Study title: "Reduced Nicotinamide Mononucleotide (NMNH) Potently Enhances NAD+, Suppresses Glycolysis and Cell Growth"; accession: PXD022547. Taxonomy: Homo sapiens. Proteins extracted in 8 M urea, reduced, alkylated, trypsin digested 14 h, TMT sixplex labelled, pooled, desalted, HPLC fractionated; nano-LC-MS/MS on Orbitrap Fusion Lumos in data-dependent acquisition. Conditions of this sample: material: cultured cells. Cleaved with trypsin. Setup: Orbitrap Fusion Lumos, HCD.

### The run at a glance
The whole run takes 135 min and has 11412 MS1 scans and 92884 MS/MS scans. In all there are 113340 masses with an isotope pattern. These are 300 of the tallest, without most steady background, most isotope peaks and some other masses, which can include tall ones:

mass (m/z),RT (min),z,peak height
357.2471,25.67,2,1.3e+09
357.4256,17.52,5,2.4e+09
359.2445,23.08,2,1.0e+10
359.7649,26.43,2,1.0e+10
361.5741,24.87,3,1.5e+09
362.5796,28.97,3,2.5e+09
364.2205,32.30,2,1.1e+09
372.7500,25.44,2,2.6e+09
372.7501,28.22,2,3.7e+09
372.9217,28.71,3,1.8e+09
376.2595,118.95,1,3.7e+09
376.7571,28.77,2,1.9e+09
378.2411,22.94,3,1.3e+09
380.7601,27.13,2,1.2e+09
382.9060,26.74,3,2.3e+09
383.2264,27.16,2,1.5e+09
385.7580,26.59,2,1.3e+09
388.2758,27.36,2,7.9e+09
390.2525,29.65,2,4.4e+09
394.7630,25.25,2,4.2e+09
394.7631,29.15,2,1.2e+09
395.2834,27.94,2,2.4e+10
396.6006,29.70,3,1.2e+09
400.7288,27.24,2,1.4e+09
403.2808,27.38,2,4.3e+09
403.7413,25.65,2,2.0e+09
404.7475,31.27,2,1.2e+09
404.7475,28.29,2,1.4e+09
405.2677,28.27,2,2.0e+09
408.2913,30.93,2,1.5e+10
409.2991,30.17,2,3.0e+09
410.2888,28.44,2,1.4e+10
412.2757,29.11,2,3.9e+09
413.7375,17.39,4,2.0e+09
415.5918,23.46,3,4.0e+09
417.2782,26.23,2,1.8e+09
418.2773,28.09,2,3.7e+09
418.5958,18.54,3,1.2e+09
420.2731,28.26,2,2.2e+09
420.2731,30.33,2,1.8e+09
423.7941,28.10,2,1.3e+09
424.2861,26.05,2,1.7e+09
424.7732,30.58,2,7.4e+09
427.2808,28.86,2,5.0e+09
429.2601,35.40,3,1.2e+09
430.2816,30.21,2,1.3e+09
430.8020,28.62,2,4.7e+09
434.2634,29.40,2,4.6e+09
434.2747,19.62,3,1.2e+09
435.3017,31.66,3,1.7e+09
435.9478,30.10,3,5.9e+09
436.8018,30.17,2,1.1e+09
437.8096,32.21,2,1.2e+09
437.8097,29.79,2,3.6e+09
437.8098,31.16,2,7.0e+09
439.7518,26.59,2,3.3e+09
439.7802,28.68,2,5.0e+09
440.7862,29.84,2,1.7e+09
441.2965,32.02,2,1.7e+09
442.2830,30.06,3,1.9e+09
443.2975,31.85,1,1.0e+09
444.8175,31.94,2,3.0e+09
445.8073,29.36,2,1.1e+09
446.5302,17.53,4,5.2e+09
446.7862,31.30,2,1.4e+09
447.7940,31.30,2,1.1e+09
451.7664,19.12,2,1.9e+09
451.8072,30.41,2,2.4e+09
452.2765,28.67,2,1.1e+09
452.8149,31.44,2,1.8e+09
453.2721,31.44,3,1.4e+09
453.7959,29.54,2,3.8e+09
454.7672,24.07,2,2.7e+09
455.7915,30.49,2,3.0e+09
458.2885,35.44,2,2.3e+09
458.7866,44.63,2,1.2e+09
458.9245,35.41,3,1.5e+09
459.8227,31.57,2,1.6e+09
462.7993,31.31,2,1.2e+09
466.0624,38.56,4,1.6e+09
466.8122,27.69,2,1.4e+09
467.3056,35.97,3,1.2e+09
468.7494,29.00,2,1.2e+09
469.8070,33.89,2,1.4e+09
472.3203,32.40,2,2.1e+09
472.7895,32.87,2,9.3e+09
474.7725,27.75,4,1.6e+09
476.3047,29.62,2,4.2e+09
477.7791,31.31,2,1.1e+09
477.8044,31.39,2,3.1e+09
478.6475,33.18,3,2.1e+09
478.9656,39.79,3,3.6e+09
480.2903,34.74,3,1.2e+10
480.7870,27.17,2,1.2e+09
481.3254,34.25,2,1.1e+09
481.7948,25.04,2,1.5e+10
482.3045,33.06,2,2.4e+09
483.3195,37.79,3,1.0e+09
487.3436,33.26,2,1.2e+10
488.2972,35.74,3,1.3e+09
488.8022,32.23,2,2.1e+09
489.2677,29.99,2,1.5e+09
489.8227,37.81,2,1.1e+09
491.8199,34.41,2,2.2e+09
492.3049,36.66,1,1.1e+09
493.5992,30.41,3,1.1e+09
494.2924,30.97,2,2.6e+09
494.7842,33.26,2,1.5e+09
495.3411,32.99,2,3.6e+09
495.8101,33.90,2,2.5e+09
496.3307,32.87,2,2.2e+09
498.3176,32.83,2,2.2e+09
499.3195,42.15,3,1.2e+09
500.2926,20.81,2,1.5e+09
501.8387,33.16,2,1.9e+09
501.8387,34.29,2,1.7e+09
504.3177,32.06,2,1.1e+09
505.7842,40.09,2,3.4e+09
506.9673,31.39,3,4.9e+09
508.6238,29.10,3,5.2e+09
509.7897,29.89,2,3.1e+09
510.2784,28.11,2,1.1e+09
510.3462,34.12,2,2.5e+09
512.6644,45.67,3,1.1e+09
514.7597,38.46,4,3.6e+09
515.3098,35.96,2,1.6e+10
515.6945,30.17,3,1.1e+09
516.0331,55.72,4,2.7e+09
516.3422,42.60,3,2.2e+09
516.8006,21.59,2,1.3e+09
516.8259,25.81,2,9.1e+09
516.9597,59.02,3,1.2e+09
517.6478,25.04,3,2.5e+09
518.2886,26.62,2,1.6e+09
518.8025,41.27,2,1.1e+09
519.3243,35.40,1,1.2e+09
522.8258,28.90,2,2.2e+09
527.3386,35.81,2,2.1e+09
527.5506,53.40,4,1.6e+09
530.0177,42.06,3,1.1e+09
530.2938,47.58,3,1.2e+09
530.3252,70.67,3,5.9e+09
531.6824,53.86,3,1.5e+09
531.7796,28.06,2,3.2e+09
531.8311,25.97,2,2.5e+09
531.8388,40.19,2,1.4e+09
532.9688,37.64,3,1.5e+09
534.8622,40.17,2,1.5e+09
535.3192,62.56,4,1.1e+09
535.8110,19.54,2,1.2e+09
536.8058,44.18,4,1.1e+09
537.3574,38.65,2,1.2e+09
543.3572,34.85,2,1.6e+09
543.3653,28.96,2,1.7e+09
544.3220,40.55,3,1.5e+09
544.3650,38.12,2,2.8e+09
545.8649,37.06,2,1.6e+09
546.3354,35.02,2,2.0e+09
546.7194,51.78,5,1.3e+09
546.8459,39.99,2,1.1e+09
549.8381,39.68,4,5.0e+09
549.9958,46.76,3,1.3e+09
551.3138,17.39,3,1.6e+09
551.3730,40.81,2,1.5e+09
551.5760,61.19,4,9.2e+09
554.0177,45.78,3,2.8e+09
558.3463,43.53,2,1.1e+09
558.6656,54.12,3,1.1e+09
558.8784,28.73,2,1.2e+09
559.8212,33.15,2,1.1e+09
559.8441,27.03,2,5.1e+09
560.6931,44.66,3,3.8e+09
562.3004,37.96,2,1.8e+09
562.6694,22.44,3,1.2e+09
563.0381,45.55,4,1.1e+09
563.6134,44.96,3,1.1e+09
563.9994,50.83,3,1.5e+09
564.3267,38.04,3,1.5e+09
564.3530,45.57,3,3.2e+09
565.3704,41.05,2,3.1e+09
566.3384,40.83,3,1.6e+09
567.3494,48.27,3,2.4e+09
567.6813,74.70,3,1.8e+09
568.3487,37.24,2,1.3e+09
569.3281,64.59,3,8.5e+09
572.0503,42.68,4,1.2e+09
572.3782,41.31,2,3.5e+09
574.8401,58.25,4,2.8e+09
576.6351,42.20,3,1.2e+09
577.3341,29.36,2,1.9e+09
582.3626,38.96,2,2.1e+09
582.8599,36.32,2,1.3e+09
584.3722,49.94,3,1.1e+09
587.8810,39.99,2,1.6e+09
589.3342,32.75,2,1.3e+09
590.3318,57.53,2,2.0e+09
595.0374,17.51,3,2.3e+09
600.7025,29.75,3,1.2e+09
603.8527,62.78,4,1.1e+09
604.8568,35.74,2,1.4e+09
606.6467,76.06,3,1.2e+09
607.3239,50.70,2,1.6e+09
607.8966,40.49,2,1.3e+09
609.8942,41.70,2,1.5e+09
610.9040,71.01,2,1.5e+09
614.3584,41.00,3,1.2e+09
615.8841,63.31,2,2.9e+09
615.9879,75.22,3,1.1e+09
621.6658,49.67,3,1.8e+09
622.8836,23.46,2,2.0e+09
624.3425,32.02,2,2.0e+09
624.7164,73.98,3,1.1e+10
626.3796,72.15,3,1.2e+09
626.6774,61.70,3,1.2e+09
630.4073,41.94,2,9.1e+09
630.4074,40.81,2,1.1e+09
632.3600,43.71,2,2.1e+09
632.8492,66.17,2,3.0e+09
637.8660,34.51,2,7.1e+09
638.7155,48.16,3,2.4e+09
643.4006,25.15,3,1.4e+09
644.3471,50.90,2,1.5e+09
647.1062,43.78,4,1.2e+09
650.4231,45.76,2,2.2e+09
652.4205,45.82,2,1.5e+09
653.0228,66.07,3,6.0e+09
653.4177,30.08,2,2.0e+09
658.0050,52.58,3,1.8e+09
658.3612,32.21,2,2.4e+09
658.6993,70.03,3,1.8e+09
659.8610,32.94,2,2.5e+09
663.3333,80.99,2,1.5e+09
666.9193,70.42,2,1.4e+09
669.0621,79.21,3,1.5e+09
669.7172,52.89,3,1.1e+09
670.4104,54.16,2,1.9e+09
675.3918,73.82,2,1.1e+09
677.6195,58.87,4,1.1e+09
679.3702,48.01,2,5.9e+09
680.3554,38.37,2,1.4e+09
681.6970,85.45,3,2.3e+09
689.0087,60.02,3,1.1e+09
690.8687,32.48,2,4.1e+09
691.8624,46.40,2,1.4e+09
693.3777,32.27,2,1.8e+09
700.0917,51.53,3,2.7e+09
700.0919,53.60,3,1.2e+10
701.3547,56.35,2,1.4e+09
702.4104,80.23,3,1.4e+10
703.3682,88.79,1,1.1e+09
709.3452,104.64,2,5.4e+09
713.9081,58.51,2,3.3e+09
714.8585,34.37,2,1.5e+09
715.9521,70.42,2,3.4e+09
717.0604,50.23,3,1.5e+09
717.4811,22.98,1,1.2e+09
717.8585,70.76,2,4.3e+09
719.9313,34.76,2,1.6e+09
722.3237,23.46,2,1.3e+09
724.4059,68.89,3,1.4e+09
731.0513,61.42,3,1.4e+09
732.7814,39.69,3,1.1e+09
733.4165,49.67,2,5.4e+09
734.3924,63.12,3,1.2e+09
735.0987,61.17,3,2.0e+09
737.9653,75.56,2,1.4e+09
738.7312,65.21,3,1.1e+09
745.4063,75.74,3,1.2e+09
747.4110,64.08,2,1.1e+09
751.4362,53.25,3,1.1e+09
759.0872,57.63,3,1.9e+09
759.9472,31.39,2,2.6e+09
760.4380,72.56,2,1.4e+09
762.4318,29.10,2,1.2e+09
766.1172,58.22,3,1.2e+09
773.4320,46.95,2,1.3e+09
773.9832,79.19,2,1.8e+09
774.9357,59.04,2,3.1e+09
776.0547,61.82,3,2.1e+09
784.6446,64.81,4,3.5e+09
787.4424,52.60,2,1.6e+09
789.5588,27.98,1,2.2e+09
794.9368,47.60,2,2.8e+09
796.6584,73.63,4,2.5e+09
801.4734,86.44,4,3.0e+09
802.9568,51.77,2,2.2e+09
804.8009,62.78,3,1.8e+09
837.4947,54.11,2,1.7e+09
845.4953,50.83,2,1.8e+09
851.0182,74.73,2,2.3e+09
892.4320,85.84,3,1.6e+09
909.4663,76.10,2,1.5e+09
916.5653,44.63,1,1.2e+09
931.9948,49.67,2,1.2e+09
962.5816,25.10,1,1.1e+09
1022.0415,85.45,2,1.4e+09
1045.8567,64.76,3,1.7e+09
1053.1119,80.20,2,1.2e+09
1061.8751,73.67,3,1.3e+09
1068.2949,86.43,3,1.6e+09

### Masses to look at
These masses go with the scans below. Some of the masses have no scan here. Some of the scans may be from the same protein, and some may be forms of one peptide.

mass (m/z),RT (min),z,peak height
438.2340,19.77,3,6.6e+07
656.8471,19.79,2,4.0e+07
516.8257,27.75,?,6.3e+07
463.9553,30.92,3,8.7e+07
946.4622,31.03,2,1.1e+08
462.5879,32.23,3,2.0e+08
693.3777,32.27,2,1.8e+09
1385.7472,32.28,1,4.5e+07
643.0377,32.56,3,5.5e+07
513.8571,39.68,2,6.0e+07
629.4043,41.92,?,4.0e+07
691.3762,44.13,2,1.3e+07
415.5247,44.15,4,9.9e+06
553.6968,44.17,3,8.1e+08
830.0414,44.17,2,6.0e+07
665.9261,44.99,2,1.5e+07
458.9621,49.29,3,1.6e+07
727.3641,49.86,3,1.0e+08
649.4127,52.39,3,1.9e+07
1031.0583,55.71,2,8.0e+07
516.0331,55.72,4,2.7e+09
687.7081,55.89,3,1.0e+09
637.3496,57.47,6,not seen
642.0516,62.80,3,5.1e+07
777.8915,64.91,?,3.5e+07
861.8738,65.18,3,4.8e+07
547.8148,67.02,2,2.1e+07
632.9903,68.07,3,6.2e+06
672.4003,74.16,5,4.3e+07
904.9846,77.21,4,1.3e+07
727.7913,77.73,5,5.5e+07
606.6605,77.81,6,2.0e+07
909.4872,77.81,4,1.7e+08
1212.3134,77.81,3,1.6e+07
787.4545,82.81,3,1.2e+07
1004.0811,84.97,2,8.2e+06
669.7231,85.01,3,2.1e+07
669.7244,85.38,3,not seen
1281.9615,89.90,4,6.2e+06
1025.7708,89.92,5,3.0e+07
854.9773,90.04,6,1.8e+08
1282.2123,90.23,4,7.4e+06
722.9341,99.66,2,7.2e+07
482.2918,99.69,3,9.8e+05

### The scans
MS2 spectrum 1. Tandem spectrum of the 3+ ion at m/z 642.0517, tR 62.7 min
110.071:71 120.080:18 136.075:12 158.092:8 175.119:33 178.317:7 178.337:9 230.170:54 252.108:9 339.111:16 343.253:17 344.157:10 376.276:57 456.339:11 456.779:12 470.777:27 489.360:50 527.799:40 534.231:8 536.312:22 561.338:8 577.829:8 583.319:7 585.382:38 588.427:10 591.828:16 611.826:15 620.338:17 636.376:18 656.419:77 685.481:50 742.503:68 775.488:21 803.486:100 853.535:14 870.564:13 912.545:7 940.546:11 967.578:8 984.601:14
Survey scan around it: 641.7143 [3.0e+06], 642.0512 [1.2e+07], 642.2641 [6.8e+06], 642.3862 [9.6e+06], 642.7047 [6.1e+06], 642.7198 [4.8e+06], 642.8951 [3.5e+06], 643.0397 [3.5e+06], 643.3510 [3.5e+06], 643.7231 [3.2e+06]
First choice: (+229.16)-LLEAFHNQGPVIK(+229.16) (prob. 99%)
Fragment matches:
ion	m/z
immonium H	110.071
immonium F	120.080
tag ion	230.170
HN internal	252.108
b1	343.253
y1	376.276
b2	456.339
b6++	470.777
y2	489.360
b7++	527.799
y8++	561.338
b8-NH3++	583.319
b3	585.382
y3	588.427
b8++	591.828
b9-NH3++	611.826
b9++	620.338
parent-NH3+++	636.376
b4	656.419
y4	685.481
y5	742.503
a5	775.488
b5	803.486
y6-NH3	853.535
y6	870.564
a6	912.545
b6	940.546
y7-NH3	967.578
y7	984.601

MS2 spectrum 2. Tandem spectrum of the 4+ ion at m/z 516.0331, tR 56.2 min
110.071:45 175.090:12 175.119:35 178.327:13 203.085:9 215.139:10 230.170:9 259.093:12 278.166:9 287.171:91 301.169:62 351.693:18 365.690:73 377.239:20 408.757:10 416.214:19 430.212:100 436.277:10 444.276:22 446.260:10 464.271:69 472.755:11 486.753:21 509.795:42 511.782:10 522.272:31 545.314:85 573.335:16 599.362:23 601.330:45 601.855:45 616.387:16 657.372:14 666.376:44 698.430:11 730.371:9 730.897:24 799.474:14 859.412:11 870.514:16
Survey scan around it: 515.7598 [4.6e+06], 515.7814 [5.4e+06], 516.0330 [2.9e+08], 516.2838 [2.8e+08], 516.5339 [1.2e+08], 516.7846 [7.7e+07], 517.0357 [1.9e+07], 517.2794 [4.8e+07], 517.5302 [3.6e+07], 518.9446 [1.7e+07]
First choice: (+229.16)-FSHEEIAMATVTALRR (prob. 99%)
Fragment matches:
ion	m/z
immonium H	110.071
AM-CO internal	175.090
y1	175.119
AM internal	203.085
tag ion	230.170
EE internal	259.093
b3++	301.169
b4++	365.690
b1	377.239
y7++	408.757
b5++	430.212
a2	436.277
y8++	444.276
b2-H2O	446.260
b2	464.271
b6++	486.753
y9++	509.795
parent-NH3++++	511.782
b7++	522.272
y10++	545.314
a3	573.335
y5-NH3	599.362
b3	601.330
y11++	601.855
y5	616.387
y12-H2O++	657.372
y12++	666.376
y6-NH3	698.430
b4	730.371
y13++	730.897
y7-NH3	799.474
b5	859.412
y8-NH3	870.514

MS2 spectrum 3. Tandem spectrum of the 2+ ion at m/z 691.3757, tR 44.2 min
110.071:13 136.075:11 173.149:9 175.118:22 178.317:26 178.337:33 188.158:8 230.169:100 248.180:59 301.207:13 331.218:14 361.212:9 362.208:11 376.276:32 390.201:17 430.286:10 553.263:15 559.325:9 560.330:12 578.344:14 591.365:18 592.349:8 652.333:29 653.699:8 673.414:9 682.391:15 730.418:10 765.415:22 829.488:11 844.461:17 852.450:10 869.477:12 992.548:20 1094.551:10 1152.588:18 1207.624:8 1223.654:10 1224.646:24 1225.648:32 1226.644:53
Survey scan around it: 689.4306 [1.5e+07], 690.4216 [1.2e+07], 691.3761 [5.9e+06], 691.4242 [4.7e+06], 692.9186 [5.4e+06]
First choice: (+229.16)-C(+57.02)YVLSQNLR (prob. 99%)
Fragment matches:
ion	m/z
immonium Y	136.075
y1	175.118
tag ion	230.169
a1	362.208
b1	390.201
b2	553.263
b3	652.333
y6	730.418
b4	765.415
y7	829.488
b5	852.450
y8	992.548
b7	1094.551
b8	1207.624

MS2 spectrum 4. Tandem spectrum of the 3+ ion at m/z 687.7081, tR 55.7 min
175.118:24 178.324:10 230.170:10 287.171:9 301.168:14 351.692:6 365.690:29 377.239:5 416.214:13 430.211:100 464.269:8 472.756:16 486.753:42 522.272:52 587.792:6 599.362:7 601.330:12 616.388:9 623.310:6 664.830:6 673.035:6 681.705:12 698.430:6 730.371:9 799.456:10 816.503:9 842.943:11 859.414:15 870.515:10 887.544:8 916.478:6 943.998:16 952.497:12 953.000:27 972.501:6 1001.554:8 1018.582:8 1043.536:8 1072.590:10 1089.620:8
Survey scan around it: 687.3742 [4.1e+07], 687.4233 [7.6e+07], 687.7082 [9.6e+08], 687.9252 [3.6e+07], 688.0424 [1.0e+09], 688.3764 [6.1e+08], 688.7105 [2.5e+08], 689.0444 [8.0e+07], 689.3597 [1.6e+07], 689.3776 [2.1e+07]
Same neutral mass as scan 2, in a different charge state and at about the same time. Shared peaks include that scan's b4, b4++, b5, b5++, b6++, b7++, y1 and y5.
First choice: (+229.16)-FSHEEIAMATVTALRR (prob. 99%)
Fragment matches:
ion	m/z
y1	175.118
tag ion	230.170
b3++	301.168
b4++	365.690
b1	377.239
b5++	430.211
b2	464.269
b6++	486.753
b7++	522.272
b8++	587.792
y5-NH3	599.362
b3	601.330
y5	616.388
b9++	623.310
b10-H2O++	664.830
parent-H2O+++	681.705
y6-NH3	698.430
b4	730.371
y7	816.503
y15++	842.943
b5	859.414
y8-NH3	870.515
y8	887.544
b15++	943.998
b6	972.501
y9-NH3	1001.554
y9	1018.582
b7	1043.536
y10-NH3	1072.590
y10	1089.620

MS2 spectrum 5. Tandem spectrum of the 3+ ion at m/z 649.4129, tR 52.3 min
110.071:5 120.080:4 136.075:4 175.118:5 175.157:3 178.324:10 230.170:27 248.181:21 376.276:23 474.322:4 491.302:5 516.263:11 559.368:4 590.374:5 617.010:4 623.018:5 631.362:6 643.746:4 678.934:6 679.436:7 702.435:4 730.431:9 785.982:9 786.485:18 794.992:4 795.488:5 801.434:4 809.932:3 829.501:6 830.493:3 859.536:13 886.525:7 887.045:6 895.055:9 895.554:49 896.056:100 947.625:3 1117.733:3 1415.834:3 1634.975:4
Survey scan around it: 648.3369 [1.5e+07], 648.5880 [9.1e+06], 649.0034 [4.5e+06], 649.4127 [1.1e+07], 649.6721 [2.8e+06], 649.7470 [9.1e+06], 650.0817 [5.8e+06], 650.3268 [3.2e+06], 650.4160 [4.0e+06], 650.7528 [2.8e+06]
First choice: (+229.16)-SK(+72.02)GGVVGIK(+229.16)VDK(+229.16) (prob. 70%)
Fragment matches:
ion	m/z
tag ion	230.170
y1	376.276
y4++	474.322
y2	491.302
y6++	559.368
y3	590.374
b4	631.362
parent-NH3+++	643.746
b9++	678.934
b9++ M+1	679.436
a5	702.435
b5	730.431
b11++	785.982
b6	829.501
b7	886.525
y4	947.625
y6	1117.733

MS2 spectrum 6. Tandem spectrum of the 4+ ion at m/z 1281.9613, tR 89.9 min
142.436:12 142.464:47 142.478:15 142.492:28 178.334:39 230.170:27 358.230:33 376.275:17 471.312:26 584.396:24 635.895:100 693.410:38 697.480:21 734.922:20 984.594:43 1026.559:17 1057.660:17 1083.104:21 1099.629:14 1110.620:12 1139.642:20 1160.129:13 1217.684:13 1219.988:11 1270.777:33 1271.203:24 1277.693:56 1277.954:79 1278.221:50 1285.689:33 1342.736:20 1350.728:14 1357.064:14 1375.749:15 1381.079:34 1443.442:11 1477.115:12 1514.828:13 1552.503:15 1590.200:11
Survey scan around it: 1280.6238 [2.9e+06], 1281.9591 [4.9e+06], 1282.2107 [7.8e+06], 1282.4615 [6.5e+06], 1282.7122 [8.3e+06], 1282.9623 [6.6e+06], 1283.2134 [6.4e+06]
First choice: (+229.16)-QLLLTADDRVNPC(+57.02)IGGVILFHETLYQK(+229.16)ADDGRPFPQVIK(+229.16) (prob. 90%)
Fragment matches:
ion	m/z
tag ion	230.170
b1	358.230
y1	376.275
b2	471.312
b3	584.396
y9++	635.895
y10++	693.410
b4	697.480
b11++	734.922
b7	984.594
b17++	1026.559
y7	1057.660
b18++	1083.104
b8	1099.629
y15++	1110.620
b19++	1139.642
y17++	1217.684
y9	1270.777
parent-NH3++++	1277.693
parent-NH3++++ M+1	1277.954
b30+++	1285.689
y31+++	1342.736
y19++	1350.728
y32+++	1381.079

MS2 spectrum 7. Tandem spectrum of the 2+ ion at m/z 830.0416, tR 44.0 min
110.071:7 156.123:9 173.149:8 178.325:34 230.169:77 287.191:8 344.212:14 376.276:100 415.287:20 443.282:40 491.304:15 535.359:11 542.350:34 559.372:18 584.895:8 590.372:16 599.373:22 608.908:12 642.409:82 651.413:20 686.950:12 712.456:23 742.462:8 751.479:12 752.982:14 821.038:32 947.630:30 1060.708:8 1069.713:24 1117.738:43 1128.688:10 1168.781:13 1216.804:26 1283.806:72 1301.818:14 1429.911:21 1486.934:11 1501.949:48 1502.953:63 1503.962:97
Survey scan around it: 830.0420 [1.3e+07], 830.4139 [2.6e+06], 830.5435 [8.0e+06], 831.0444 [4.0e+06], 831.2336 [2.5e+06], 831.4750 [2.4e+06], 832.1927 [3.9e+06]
First choice: (+229.16)-GGVVGIK(+229.16)VDK(+229.16) (prob. 99%)
Fragment matches:
ion	m/z
tag ion	230.169
b1	287.191
b2	344.212
y1	376.276
a3	415.287
b3	443.282
y2	491.304
b7++	535.359
b4	542.350
y6++	559.372
b8++	584.895
y3	590.372
b5	599.373
y7++	608.908
b9++	642.409
y9++	686.950
b6	712.456
parent-H2O++	821.038
y4	947.630
y5	1060.708
b7	1069.713
y6	1117.738
b8	1168.781
y7	1216.804
b9	1283.806

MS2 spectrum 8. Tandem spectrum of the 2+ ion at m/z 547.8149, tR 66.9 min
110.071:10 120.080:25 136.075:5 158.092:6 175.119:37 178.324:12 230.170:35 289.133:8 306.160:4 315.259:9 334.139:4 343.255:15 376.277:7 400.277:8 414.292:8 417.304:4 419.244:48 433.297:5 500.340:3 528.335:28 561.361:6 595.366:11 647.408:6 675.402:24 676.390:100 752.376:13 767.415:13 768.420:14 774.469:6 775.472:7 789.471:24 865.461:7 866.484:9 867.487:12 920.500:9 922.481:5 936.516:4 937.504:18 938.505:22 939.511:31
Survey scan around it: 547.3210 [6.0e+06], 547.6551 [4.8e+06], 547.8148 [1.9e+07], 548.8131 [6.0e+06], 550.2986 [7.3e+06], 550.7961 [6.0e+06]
First choice: (+229.16)-LAFDIMR (prob. 99%)
Fragment matches:
ion	m/z
immonium F	120.080
y1-NH3	158.092
y1	175.119
tag ion	230.170
y2-NH3	289.133
y2	306.160
a1	315.259
AFD internal	334.139
b1	343.255
b2	414.292
y3	419.244
b3	561.361
b4	676.390
y6	752.376
b5	789.471

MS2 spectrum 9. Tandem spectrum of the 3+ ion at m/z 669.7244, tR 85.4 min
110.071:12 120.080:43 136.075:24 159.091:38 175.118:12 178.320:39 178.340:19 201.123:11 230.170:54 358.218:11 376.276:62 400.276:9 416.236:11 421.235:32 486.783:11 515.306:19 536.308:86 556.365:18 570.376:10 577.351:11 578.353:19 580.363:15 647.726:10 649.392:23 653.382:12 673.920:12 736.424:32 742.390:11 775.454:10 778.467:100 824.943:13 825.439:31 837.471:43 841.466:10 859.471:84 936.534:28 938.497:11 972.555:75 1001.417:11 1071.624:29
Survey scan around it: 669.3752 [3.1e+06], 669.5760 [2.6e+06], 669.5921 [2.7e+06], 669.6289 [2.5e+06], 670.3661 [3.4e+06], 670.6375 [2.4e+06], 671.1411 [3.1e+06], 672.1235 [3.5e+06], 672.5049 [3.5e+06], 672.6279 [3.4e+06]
First choice: (+229.16)-GLDLSSGLVVTSLC(+57.02)K(+229.16) (prob. 99%)
Fragment matches:
ion	m/z
LS internal	201.123
tag ion	230.170
y1	376.276
b2	400.276
b3	515.306
y2	536.308
y3	649.392
y4	736.424
y5	837.471
b7-H2O	841.466
b7	859.471
y6	936.534
b8	972.555
b9	1071.624

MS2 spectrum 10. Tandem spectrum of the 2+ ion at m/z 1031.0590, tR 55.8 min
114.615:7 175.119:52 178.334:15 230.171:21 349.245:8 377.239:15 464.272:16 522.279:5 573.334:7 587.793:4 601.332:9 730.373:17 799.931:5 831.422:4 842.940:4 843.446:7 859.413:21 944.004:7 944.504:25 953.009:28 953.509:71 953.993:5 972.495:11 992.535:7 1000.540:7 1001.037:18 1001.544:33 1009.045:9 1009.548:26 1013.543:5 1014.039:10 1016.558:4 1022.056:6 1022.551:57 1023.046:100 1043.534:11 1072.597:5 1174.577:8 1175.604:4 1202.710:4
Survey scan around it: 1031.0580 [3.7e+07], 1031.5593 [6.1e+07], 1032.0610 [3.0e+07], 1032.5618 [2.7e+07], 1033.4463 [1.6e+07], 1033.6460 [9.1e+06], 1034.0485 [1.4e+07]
The same neutral mass as scan 2, at another charge and at about the same time. The peaks in common include scan 2's b1, b2, b3, b4, b5 and y1.
First choice: (+229.16)-FSHEEIAMATVTALRR (prob. 99%)
Fragment matches:
ion	m/z
y1	175.119
tag ion	230.171
a1	349.245
b1	377.239
b2	464.272
a3	573.334
b8++	587.793
b3	601.332
b4	730.373
a5	831.422
y15++	842.940
y15++ M+1	843.446
b5	859.413
b15++	944.004
a6	944.504
b6	972.495
parent-H2O++	1022.056
parent-NH3++	1022.551
parent-NH3++ M+1	1023.046
b7	1043.534
y10-NH3	1072.597
b8	1174.577
y11	1202.710

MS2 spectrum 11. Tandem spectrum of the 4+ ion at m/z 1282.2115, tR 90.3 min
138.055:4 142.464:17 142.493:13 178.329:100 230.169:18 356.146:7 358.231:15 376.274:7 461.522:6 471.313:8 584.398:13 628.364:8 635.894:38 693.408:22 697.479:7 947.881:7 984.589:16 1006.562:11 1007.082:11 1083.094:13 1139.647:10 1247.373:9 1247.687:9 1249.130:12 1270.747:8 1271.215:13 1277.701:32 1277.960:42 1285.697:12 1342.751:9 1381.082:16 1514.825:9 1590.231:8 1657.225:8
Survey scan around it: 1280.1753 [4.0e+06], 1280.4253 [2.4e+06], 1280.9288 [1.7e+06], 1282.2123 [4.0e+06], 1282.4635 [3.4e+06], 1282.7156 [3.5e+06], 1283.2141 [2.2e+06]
First choice: (+229.16)-QLLLTADDRVNPC(+57.02)IGGVILFHETLYQK(+229.16)ADDGRPFPQVIK(+229.16) with an M+1 precursor (prob. 90%)
Fragment matches:
ion	m/z
tag ion	230.169
b1	358.231
y1	376.274
b2	471.313
b3	584.398
b9++	628.364
y9++	635.894
y10++	693.408
b4	697.479
b7	984.589
b18++	1083.094
b19++	1139.647
parent-NH3++++	1277.701
parent-NH3++++ M+1	1277.960
b30+++	1285.697
y31+++	1342.751
y32+++	1381.082

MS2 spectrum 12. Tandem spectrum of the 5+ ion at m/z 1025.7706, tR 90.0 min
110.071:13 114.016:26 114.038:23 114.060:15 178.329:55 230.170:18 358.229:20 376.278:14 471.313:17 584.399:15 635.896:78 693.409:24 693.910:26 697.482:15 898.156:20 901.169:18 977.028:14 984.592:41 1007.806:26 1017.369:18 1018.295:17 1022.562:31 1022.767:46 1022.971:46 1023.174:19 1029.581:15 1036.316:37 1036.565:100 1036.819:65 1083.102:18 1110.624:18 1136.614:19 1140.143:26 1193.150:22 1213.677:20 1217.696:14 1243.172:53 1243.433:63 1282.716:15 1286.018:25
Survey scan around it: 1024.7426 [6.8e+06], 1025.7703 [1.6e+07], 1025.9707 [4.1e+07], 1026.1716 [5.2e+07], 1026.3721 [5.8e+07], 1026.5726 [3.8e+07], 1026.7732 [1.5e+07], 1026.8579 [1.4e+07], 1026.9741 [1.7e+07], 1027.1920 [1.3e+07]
Same neutral mass as scan 6, in a different charge state and at about the same time. Recurring here: scan 6's b4, b7, b18++, y1, y9++, y10++, y15++ and y17++.
First choice: (+229.16)-QLLLTADDRVNPC(+57.02)IGGVILFHETLYQK(+229.16)ADDGRPFPQVIK(+229.16) (prob. 90%)
Fragment matches:
ion	m/z
immonium H	110.071
tag ion	230.170
b1	358.229
y1	376.278
b2	471.313
b3	584.399
y9++	635.896
y10++	693.409
y10++ M+1	693.910
b4	697.482
b16++	977.028
b7	984.592
b18++	1083.102
y15++	1110.624
y17++	1217.696

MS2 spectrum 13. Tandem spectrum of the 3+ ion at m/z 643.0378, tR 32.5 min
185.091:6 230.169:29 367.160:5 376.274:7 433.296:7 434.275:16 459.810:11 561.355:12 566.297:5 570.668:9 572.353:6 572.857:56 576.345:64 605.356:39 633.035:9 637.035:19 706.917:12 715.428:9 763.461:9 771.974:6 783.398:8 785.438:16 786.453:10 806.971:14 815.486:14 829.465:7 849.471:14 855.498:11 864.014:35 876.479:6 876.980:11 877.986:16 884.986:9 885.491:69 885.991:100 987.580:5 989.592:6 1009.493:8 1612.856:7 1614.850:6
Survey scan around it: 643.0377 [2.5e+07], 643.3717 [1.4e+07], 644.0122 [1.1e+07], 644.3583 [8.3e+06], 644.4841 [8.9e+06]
First choice: (+42.01)-ASPSLERPEK(+229.16)GAGK(+229.16) (prob. 99%)
Fragment matches:
ion	m/z
tag ion	230.169
b4-H2O	367.160
y1	376.274
y2	433.296
y5++	459.810
y4	561.355
y7++	572.857
y12+++	576.345
y13+++	605.356
parent-H2O+++	637.035
y9-NH3++	706.917
y9++	715.428
y10-NH3++	763.461
y10++	771.974
b7	783.398
y11-NH3++	806.971
y11++	815.486
y12-NH3++	855.498
y12++	864.014
b9	1009.493

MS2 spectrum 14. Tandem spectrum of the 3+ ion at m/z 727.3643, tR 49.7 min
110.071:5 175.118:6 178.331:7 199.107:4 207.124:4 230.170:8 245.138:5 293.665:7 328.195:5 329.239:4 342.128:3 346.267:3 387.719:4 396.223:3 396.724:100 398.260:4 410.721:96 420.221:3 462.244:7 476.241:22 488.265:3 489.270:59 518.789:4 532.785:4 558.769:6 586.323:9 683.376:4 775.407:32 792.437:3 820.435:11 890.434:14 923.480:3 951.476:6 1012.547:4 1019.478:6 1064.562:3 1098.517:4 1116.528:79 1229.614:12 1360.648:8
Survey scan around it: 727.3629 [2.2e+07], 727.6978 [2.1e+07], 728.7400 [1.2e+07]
First choice: (+229.16)-VC(+57.02)PPHMLPEDGANLSSAR (prob. 99%)
Fragment matches:
ion	m/z
immonium H	110.071
y1	175.118
tag ion	230.170
b1	329.239
PED internal	342.128
b5++	410.721
y4	420.221
b6++	476.241
b2	489.270
b7++	532.785
y11++	558.769
b3	586.323
b4	683.376
y8	775.407
a5	792.437
b5	820.435
y9	890.434
a6	923.480
b6	951.476
y10	1019.478
b7	1064.562
y11-H2O	1098.517
y11	1116.528
y12	1229.614
y13	1360.648

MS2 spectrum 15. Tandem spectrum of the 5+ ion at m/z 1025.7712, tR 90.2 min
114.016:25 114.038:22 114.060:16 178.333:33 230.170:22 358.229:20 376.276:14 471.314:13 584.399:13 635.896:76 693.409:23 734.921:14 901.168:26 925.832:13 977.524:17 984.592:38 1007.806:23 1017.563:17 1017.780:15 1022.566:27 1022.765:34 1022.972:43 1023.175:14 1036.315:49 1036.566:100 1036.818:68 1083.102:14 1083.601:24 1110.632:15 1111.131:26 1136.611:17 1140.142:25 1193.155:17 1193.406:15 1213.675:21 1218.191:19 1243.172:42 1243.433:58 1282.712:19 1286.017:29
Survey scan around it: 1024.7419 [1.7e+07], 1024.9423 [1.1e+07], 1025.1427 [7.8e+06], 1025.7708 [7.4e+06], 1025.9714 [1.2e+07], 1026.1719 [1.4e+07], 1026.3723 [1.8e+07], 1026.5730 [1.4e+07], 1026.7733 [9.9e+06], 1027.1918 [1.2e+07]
Same precursor as scan 12 and at about the same time. Shared peaks include that scan's b2, b3, b7, b18++, y1, y9++, y10++ and y15++.
First choice: (+229.16)-QLLLTADDRVNPC(+57.02)IGGVILFHETLYQK(+229.16)ADDGRPFPQVIK(+229.16) (prob. 90%)
Fragment matches:
ion	m/z
tag ion	230.170
b1	358.229
y1	376.276
b2	471.314
b3	584.399
y9++	635.896
y10++	693.409
b11++	734.921
b7	984.592
b17-H2O++	1017.563
b18++	1083.102
b18++ M+1	1083.601
y15++	1110.632
y15++ M+1	1111.131

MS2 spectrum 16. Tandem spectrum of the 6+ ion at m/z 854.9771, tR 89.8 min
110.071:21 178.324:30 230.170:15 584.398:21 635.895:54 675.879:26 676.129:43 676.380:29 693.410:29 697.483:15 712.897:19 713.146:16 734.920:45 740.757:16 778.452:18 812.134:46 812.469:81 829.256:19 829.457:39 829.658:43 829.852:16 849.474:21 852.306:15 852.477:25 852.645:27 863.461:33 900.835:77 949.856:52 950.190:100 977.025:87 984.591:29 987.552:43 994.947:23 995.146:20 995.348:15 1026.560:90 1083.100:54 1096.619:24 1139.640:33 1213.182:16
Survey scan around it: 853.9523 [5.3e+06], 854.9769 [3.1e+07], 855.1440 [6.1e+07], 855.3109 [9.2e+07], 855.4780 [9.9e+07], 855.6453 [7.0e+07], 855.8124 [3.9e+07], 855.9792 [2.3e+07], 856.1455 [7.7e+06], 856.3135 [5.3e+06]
The same neutral mass as scan 15, at another charge and at about the same time. The peaks in common include scan 15's b3, b7, b11++, b18++, y9++ and y10++.
First choice: (+229.16)-QLLLTADDRVNPC(+57.02)IGGVILFHETLYQK(+229.16)ADDGRPFPQVIK(+229.16) (prob. 90%)
Fragment matches:
ion	m/z
immonium H	110.071
tag ion	230.170
b3	584.398
y9++	635.895
y10++	693.410
b4	697.483
b11++	734.920
y15+++	740.757
y16+++	778.452
y17+++	812.134
y17+++ M+1	812.469
b13++	863.461
y19+++	900.835
y20+++	949.856
y20+++ M+1	950.190
b16++	977.025
b7	984.591
y21+++	987.552
b17++	1026.560
b18++	1083.100
b19++	1139.640
b20++	1213.182

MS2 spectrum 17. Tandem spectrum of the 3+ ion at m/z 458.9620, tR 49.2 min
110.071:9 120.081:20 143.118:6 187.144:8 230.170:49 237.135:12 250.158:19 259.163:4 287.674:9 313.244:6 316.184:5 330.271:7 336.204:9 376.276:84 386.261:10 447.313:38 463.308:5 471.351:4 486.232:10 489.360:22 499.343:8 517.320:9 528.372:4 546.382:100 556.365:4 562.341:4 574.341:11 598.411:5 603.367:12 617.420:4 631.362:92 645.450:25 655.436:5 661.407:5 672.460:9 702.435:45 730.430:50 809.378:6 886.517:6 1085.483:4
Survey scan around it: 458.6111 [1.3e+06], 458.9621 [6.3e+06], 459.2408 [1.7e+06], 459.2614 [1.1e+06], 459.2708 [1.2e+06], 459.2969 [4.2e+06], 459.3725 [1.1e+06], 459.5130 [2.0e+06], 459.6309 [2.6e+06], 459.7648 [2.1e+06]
First choice: (+229.16)-SK(+72.02)GGVVGIK(+229.16) (prob. 75%)
Fragment matches:
ion	m/z
tag ion	230.170
b2-H2O++	250.158
b2++	259.163
b3++	287.674
b4++	316.184
y1	376.276
y2-H2O	471.351
y2	489.360
b2	517.320
y3-H2O	528.372
y3	546.382
b3	574.341
a4	603.367
b4	631.362
y4	645.450
a5	702.435
b5	730.430
b7	886.517

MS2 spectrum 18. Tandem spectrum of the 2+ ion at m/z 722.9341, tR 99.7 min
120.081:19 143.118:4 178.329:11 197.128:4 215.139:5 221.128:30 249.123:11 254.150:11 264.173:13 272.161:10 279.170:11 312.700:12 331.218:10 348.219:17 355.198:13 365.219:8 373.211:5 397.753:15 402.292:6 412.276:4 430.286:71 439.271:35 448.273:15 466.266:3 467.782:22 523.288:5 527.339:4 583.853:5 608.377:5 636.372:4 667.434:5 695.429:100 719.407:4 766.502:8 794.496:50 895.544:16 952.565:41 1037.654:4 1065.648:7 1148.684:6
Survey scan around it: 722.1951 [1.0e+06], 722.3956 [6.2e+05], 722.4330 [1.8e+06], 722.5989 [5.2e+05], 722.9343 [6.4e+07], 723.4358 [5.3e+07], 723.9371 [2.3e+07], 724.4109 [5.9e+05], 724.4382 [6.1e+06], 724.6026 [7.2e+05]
First choice: (+229.16)-TVPPAVTGITFL (prob. 99%)
Fragment matches:
ion	m/z
immonium F	120.081
VP internal	197.128
IT internal	215.139
TF-CO internal	221.128
TF internal	249.123
AVT-H2O internal	254.150
AVT internal	272.161
y2	279.170
b1	331.218
VPPA internal	365.219
TGIT internal	373.211
a2	402.292
b2-H2O	412.276
b2	430.286
PPAVT internal	466.266
PPAVTG internal	523.288
b3	527.339
a5	667.434
b5	695.429
a6	766.502
b6	794.496
b7	895.544
b8	952.565
a9	1037.654
b9	1065.648
b10-H2O	1148.684

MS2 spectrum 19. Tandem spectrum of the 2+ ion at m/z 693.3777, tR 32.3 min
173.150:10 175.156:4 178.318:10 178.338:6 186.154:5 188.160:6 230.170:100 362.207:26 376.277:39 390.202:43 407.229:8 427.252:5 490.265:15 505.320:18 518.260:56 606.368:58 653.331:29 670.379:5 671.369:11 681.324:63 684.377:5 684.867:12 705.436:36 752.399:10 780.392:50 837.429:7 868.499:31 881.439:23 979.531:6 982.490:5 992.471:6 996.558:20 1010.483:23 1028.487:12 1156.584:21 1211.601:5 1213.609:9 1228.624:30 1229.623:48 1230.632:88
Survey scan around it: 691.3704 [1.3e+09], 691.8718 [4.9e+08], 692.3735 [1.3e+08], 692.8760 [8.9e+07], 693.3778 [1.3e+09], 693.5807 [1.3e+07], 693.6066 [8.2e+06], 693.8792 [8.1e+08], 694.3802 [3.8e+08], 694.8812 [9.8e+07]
First choice: (+229.16)-C(+57.02)QYVTEK(+229.16) (prob. 99%)
Fragment matches:
ion	m/z
tag ion	230.170
a1	362.207
y1	376.277
b1	390.202
a2	490.265
y2	505.320
b2	518.260
y3	606.368
a3	653.331
b3	681.324
parent-H2O++	684.377
parent-NH3++	684.867
y4	705.436
a4	752.399
b4	780.392
y5	868.499
b5	881.439
y6-NH3	979.531
a6	982.490
b6-H2O	992.471
y6	996.558
b6	1010.483

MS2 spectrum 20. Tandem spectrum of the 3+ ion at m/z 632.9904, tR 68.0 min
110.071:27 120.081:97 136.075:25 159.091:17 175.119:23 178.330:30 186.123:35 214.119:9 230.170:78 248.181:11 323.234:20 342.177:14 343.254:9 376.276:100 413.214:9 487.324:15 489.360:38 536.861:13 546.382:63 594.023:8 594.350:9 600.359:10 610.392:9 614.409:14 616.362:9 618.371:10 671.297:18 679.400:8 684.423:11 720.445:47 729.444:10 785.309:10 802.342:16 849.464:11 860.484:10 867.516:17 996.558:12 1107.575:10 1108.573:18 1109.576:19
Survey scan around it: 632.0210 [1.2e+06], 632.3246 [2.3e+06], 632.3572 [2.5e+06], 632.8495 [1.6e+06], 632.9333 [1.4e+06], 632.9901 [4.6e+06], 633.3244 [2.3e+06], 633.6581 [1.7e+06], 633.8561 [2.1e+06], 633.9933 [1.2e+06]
First choice: none found

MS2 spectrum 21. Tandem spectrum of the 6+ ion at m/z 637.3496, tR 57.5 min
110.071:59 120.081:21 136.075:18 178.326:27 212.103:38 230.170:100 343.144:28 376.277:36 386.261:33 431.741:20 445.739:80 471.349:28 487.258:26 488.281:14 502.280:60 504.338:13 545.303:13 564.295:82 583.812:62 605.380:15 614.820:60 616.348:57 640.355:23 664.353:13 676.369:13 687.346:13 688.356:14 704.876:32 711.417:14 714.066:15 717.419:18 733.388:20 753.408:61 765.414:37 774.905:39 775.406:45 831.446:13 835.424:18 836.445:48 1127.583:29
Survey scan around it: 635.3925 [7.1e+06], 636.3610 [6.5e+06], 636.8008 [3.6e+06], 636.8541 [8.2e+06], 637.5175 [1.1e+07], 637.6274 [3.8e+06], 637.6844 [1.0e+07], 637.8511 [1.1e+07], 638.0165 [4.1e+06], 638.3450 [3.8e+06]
First choice: (+229.16)-ALSDHHIYLEGTLLK(+229.16)PNMVTPGHAC(+57.02)TQK(+229.16) (prob. 99%)
Fragment matches:
ion	m/z
immonium H	110.071
immonium Y	136.075
PN internal	212.103
tag ion	230.170
PNM internal	343.144
y1	376.277
b6++	445.739
LK(+229.16) internal	471.349
y6++	487.258
b7++	502.280
y2	504.338
y8++	564.295
b8++	583.812
y3	605.380
y9++	614.820
b4	616.348
b9++	640.355
y10++	664.353
y14+++	676.369
b10++	704.876
y15+++	714.066
b15+++	717.419
b11++	733.388
b5	753.408
y4	765.414
b12-H2O++	774.905
b12-H2O++ M+1	775.406
y13++	835.424
y5	836.445
y8	1127.583

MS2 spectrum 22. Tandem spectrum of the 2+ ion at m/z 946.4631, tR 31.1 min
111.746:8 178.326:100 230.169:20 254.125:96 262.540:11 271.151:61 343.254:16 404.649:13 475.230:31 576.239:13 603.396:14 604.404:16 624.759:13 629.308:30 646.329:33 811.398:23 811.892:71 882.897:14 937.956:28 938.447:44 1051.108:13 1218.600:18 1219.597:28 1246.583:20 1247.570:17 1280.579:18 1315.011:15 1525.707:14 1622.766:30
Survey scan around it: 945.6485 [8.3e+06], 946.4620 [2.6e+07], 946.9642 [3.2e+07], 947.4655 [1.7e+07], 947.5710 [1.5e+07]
First choice: none found

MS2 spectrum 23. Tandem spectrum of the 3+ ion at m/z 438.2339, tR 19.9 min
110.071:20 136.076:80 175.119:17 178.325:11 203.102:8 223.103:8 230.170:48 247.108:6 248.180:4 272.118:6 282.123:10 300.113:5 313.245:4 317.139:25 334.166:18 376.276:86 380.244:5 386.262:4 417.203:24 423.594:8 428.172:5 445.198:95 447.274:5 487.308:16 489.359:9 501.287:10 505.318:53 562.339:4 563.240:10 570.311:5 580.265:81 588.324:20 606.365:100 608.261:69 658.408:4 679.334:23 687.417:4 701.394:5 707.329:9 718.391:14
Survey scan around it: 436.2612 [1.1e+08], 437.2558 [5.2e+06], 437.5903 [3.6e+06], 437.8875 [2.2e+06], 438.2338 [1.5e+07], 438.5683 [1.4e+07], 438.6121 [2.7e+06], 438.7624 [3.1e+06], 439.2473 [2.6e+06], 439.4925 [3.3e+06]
Compared with scan 19, this peptide measures about 73.06 Da lighter. Shared peaks include scan 19's y1, y2 and y3. Moved by the same mass: scan 19's b1 to 317.139 (b2 here), b2 to 445.198 (b3 here), b3 to 608.261 (b4 here), b4 to 707.329 (b5 here).
First choice: RC(+57.02)QYVTEK(+229.16) (prob. 99%)
Fragment matches:
ion	m/z
immonium Y	136.076
b3++	223.103
tag ion	230.170
b2-NH3	300.113
b2	317.139
y1	376.276
a3	417.203
b3-NH3	428.172
b3	445.198
y2-H2O	487.308
y2	505.318
a4	580.265
y3	606.365
b4	608.261
a5	679.334
b5	707.329

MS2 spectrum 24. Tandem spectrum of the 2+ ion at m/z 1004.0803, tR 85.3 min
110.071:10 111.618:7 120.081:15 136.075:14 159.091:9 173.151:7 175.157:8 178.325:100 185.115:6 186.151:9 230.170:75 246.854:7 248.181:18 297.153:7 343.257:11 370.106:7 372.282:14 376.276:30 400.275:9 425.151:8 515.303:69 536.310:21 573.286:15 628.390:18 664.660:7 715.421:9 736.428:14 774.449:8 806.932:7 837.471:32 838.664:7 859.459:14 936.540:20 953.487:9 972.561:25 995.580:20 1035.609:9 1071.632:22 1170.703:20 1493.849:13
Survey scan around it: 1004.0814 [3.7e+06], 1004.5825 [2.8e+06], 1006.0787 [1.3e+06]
The same neutral mass as scan 9, in a different charge state and at about the same time. The peaks in common include that scan's b3, b8, b9, y1, y2, y4, y5 and y6.
First choice: (+229.16)-GLDLSSGLVVTSLC(+57.02)K(+229.16) (prob. 99%)
Fragment matches:
ion	m/z
tag ion	230.170
a2	372.282
y1	376.276
b2	400.275
b3	515.303
y2	536.310
b4	628.390
b5	715.421
y4	736.428
y5	837.471
y6	936.540
b8	972.561
parent-NH3++	995.580
y7	1035.609
b9	1071.632
b10	1170.703

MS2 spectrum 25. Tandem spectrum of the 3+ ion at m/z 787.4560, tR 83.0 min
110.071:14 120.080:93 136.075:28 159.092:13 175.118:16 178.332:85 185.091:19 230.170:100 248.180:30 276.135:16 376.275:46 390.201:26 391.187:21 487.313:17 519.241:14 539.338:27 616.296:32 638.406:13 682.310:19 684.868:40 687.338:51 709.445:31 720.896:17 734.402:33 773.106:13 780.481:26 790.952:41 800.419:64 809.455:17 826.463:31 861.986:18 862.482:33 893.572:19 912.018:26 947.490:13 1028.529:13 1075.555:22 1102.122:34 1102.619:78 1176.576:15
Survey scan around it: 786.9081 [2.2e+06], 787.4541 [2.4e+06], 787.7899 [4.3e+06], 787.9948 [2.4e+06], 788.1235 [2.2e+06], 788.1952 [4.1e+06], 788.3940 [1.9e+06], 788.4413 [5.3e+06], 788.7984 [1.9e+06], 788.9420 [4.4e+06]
First choice: (+229.16)-C(+57.02)Q(+0.98)YVTEK(+229.16)VLAAVYK(+229.16) (prob. 99%)
Fragment matches:
ion	m/z
immonium Y	136.075
tag ion	230.170
y1	376.275
b1	390.201
b2	519.241
y2	539.338
y3	638.406
b3	682.310
b7++	684.868
y4	709.445
b8++	734.402
y5	780.481
b9++	790.952
b10++	826.463
b11++	861.986
b11++ M+1	862.482
y6	893.572

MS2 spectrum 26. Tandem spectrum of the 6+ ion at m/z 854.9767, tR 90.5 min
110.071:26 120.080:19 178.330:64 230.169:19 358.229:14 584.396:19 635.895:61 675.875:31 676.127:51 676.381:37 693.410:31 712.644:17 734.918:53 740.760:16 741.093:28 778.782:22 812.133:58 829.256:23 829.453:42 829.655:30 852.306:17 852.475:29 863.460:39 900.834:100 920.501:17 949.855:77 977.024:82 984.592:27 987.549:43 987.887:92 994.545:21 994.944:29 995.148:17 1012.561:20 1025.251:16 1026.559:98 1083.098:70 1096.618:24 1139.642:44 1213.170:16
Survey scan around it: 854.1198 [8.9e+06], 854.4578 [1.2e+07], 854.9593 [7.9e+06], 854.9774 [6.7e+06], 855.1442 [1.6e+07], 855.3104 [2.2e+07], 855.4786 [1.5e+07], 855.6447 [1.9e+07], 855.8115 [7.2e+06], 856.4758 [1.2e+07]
Same neutral mass as scan 12, in a different charge state and at about the same time. Shared peaks include scan 12's b1, b3, b7, b16++, b18++, y9++ and y10++.
First choice: (+229.16)-QLLLTADDRVNPC(+57.02)IGGVILFHETLYQK(+229.16)ADDGRPFPQVIK(+229.16) (prob. 90%)
Fragment matches:
ion	m/z
immonium H	110.071
immonium F	120.080
tag ion	230.169
b1	358.229
b3	584.396
y9++	635.895
y10++	693.410
b11++	734.918
y15+++	740.760
y15+++ M+1	741.093
y17+++	812.133
b13++	863.460
y19+++	900.834
y20+++	949.855
b16++	977.024
b7	984.592
y21+++	987.549
y21+++ M+1	987.887
y22+++	1025.251
b17++	1026.559
b18++	1083.098
b19++	1139.642
b20++	1213.170

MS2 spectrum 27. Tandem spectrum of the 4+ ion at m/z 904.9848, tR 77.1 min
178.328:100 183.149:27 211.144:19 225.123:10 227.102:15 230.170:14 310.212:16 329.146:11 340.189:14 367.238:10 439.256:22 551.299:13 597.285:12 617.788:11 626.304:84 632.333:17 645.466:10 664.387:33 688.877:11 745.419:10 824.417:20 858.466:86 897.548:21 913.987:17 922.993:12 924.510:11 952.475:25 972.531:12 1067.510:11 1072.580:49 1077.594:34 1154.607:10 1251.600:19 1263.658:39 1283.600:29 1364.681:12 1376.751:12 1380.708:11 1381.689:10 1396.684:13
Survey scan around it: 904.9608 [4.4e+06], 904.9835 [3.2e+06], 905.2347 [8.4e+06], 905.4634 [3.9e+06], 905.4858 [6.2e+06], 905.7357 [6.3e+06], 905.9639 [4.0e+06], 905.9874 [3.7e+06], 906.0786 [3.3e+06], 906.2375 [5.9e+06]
First choice: (+229.16)-YASIC(+57.02)QQNGIVPIVEPEILPD(-18.01)GDHDLK(+229.16)R (prob. 45%) or (+229.16)-YASIC(+57.02)QQNGIVPIVEPEILPDGD(-18.01)HDLK(+229.16)R (prob. 40%)
Fragment matches under the best match:
ion	m/z
PI-CO internal	183.149
PI internal	211.144
EP internal	227.102
tag ion	230.170
IVP internal	310.212
PEI internal	340.189
PIVE internal	439.256
b3	551.299
y9++	632.333
y3	645.466
b4	664.387
y10++	688.877
y11++	745.419
b5	824.417
y13++	858.466
y5	897.548
y14-H2O++	913.987
y14++	922.993
b6	952.475
y15++	972.531
y17++	1077.594
b9	1251.600
y9	1263.658
b10	1364.681
y10	1376.751

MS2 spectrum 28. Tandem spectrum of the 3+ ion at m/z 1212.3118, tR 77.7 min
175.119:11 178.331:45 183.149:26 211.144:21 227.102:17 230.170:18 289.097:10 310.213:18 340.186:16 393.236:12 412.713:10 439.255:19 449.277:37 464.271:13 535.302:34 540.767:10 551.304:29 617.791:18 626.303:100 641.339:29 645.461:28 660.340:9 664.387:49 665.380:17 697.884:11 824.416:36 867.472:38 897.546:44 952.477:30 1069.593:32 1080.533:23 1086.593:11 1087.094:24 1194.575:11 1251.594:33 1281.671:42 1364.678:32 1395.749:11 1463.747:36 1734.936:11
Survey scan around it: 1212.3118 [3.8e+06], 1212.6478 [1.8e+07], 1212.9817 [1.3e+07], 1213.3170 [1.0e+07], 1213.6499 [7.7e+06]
First choice: (+229.16)-YASIC(+57.02)QQNGIVPIVEPEILPDGDHDLK(+229.16)R (prob. 99%)
Fragment matches:
ion	m/z
y1	175.119
PI-CO internal	183.149
PI internal	211.144
EP internal	227.102
tag ion	230.170
C(+57.02)Q internal	289.097
IVP internal	310.213
PEI internal	340.186
b1	393.236
PIVE internal	439.255
y5++	449.277
b2	464.271
y7++	535.302
b3	551.304
y9++	641.339
y3	645.461
b4	664.387
y10++	697.884
b5	824.416
y13++	867.472
y5	897.546
b6	952.477
y7	1069.593
b7	1080.533
y17++	1086.593
y17++ M+1	1087.094
b8	1194.575
b9	1251.594
y9	1281.671
b10	1364.678
b11	1463.747

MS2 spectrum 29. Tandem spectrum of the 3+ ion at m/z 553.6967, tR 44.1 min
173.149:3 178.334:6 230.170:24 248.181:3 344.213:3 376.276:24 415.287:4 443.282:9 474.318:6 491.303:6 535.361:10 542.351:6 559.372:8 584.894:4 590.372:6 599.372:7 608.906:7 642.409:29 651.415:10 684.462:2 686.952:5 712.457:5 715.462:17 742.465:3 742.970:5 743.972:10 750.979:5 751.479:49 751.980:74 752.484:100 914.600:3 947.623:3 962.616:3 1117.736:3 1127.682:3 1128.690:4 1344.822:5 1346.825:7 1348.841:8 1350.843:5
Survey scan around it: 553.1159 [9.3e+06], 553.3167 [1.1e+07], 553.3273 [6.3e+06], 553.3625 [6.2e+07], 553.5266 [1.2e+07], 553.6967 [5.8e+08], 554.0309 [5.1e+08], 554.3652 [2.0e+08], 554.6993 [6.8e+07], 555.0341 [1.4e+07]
The same neutral mass as scan 7, in a different charge state and at about the same time. Shared peaks include that scan's y1, y2, y3, y4, y6, y6++, y7++ and y9++.
First choice: (+229.16)-GGVVGIK(+229.16)VDK(+229.16) (prob. 99%)
Fragment matches:
ion	m/z
tag ion	230.170
b2	344.213
y1	376.276
a3	415.287
b3	443.282
y4++	474.318
y2	491.303
b7++	535.361
b4	542.351
y6++	559.372
b8++	584.894
y3	590.372
b5	599.372
y7++	608.906
b9++	642.409
a6	684.462
y9++	686.952
b6	712.457
y4	947.623
y6	1117.736

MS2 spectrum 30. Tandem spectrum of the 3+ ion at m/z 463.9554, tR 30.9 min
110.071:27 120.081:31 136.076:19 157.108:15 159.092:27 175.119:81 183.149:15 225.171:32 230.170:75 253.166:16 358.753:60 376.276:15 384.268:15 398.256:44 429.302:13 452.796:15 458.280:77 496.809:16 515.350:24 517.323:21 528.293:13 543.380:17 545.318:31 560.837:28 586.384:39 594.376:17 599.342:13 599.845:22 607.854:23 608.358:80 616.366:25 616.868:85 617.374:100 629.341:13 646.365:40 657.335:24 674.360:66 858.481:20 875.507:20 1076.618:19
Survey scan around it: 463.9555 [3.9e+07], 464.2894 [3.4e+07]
First choice: (+229.16)-EVSELRAK(+229.16) (prob. 85%)
Fragment matches:
ion	m/z
tag ion	230.170
y4++	358.753
y1	376.276
y2-H2O	429.302
b2	458.280
a3	517.323
b3	545.318
y3-NH3	586.384
a4	646.365
b4	674.360

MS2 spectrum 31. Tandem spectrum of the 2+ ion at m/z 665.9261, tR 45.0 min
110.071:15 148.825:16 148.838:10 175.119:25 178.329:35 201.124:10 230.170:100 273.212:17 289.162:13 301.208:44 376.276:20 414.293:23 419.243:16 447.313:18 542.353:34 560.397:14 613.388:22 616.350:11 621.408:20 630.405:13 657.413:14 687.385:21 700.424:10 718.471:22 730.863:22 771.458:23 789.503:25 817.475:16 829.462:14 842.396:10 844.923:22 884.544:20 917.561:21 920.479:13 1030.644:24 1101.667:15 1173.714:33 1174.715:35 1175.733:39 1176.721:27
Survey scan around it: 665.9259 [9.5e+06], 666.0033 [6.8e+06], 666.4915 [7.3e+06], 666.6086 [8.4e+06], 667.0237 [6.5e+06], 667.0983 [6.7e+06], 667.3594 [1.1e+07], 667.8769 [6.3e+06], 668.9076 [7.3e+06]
First choice: (+229.16)-ALQASALK(+229.16)A (prob. 99%)
Fragment matches:
ion	m/z
tag ion	230.170
a1	273.212
b1	301.208
b2	414.293
y2	447.313
b3	542.353
y3	560.397
b4	613.388
b8++	621.408
parent-NH3++	657.413
b5	700.424
y5	718.471
b6	771.458
y6	789.503
b7	884.544
y7	917.561
y8	1030.644

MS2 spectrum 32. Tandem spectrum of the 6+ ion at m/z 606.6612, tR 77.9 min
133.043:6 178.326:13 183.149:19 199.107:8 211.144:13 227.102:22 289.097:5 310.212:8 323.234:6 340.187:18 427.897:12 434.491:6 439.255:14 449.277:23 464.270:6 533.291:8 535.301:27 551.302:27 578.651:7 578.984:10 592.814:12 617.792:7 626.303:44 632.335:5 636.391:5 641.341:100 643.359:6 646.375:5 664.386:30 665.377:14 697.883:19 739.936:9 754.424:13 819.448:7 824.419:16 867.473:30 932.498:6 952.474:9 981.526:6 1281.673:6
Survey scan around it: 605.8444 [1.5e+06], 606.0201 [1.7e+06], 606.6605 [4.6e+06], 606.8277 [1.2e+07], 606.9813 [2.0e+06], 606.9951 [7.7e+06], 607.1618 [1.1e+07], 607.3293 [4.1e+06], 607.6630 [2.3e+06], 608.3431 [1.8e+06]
The same neutral mass as scan 28, at another charge and at about the same time. Shared peaks include that scan's b5, b6, y5++, y7++, y9, y9++, y10++ and y13++.
First choice: (+229.16)-YASIC(+57.02)QQNGIVPIVEPEILPDGDHDLK(+229.16)R (prob. 99%)
Fragment matches:
ion	m/z
immonium C(cam)	133.043
PI-CO internal	183.149
EP-CO internal	199.107
PI internal	211.144
EP internal	227.102
C(+57.02)Q internal	289.097
IVP internal	310.212
y3++	323.234
PEI internal	340.187
y9+++	427.897
PIVE internal	439.255
y5++	449.277
b2	464.270
b3-H2O	533.291
y7++	535.301
b3	551.302
y13+++	578.651
y13+++ M+1	578.984
y8++	592.814
y9-H2O++	632.335
a4	636.391
y9++	641.341
b4-H2O	646.375
b4	664.386
y10++	697.883
y11++	754.424
b5	824.419
y13++	867.473
b6	952.474
y15++	981.526
y9	1281.673

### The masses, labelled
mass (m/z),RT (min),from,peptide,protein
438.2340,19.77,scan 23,RC(+57.02)QYVTEK(+229.16),ALDOA (or a close relative)
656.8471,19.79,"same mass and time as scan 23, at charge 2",RC(+57.02)QYVTEK(+229.16),ALDOA (or a close relative)
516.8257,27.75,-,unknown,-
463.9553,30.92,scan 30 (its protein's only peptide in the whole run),(+229.16)-EVSELRAK(+229.16),HSF2 (rests on one peptide)
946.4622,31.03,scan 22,unknown,-
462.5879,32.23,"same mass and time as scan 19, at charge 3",(+229.16)-C(+57.02)QYVTEK(+229.16),ALDOA (or a close relative)
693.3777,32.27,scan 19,(+229.16)-C(+57.02)QYVTEK(+229.16),ALDOA (or a close relative)
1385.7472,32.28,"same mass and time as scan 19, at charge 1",(+229.16)-C(+57.02)QYVTEK(+229.16),ALDOA (or a close relative)
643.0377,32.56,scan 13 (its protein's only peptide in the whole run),(+42.01)-ASPSLERPEK(+229.16)GAGK(+229.16),KRR1 (rests on one peptide)
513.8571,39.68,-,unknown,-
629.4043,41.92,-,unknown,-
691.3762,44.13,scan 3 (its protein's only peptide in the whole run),(+229.16)-C(+57.02)YVLSQNLR,ITGA6 (rests on one peptide)
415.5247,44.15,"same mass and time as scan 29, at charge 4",(+229.16)-GGVVGIK(+229.16)VDK(+229.16),ALDOA
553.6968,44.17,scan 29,(+229.16)-GGVVGIK(+229.16)VDK(+229.16),ALDOA
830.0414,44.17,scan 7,(+229.16)-GGVVGIK(+229.16)VDK(+229.16),ALDOA
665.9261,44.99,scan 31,(+229.16)-ALQASALK(+229.16)A,ALDOA
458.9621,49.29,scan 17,(+229.16)-SK(+72.02)GGVVGIK(+229.16) (uncertain),"ALDOA, if the peptide is right"
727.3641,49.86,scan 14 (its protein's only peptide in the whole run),(+229.16)-VC(+57.02)PPHMLPEDGANLSSAR,MFF (rests on one peptide)
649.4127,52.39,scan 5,(+229.16)-SK(+72.02)GGVVGIK(+229.16)VDK(+229.16) (uncertain),"ALDOA, if the peptide is right"
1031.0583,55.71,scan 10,(+229.16)-FSHEEIAMATVTALRR,ALDOA
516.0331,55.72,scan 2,(+229.16)-FSHEEIAMATVTALRR,ALDOA
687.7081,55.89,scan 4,(+229.16)-FSHEEIAMATVTALRR,ALDOA
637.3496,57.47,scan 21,(+229.16)-ALSDHHIYLEGTLLK(+229.16)PNMVTPGHAC(+57.02)TQK(+229.16),ALDOA
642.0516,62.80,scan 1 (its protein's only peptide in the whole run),(+229.16)-LLEAFHNQGPVIK(+229.16),MRPS7 (rests on one peptide)
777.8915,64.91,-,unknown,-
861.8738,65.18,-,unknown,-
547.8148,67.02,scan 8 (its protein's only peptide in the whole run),(+229.16)-LAFDIMR,SMYD3 (rests on one peptide)
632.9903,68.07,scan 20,unknown,-
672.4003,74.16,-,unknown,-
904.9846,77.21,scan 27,(+229.16)-YASIC(+57.02)QQNGIVPIVEPEILPD(-18.01)GDHDLK(+229.16)R (site uncertain),ALDOA (or a close relative)
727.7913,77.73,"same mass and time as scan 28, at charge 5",(+229.16)-YASIC(+57.02)QQNGIVPIVEPEILPDGDHDLK(+229.16)R,ALDOA (or a close relative)
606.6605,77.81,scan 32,(+229.16)-YASIC(+57.02)QQNGIVPIVEPEILPDGDHDLK(+229.16)R,ALDOA (or a close relative)
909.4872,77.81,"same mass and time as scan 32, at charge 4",(+229.16)-YASIC(+57.02)QQNGIVPIVEPEILPDGDHDLK(+229.16)R,ALDOA (or a close relative)
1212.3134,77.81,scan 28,(+229.16)-YASIC(+57.02)QQNGIVPIVEPEILPDGDHDLK(+229.16)R,ALDOA (or a close relative)
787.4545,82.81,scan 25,(+229.16)-C(+57.02)Q(+0.98)YVTEK(+229.16)VLAAVYK(+229.16),ALDOA (or a close relative)
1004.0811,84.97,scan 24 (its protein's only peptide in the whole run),(+229.16)-GLDLSSGLVVTSLC(+57.02)K(+229.16),ARL2BP (rests on one peptide)
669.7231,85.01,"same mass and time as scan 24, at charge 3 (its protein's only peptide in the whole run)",(+229.16)-GLDLSSGLVVTSLC(+57.02)K(+229.16),ARL2BP (rests on one peptide)
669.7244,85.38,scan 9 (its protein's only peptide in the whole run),(+229.16)-GLDLSSGLVVTSLC(+57.02)K(+229.16),ARL2BP (rests on one peptide)
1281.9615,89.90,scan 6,(+229.16)-QLLLTADDRVNPC(+57.02)IGGVILFHETLYQK(+229.16)ADDGRPFPQVIK(+229.16),ALDOA
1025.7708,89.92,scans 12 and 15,(+229.16)-QLLLTADDRVNPC(+57.02)IGGVILFHETLYQK(+229.16)ADDGRPFPQVIK(+229.16),ALDOA
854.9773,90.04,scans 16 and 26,(+229.16)-QLLLTADDRVNPC(+57.02)IGGVILFHETLYQK(+229.16)ADDGRPFPQVIK(+229.16),ALDOA
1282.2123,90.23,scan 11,(+229.16)-QLLLTADDRVNPC(+57.02)IGGVILFHETLYQK(+229.16)ADDGRPFPQVIK(+229.16) with an M+1 precursor,ALDOA
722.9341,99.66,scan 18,(+229.16)-TVPPAVTGITFL,ALDOA
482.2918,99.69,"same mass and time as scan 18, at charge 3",(+229.16)-TVPPAVTGITFL,ALDOA

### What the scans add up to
- Scans 2, 4, 6, 7, 10, 11, 12, 15, 16, 18, 19, 21, 23, 25, 26, 27, 28, 29, 31 and 32: 10 peptides of Fructose-bisphosphate aldolase A (ALDOA, P04075). These scans cover residues 61-99, 102-111, 174-271 and 305-313 of its 364 residues. 4 of the peptides could also come from a close relative. Scans 5 and 17 may belong here too.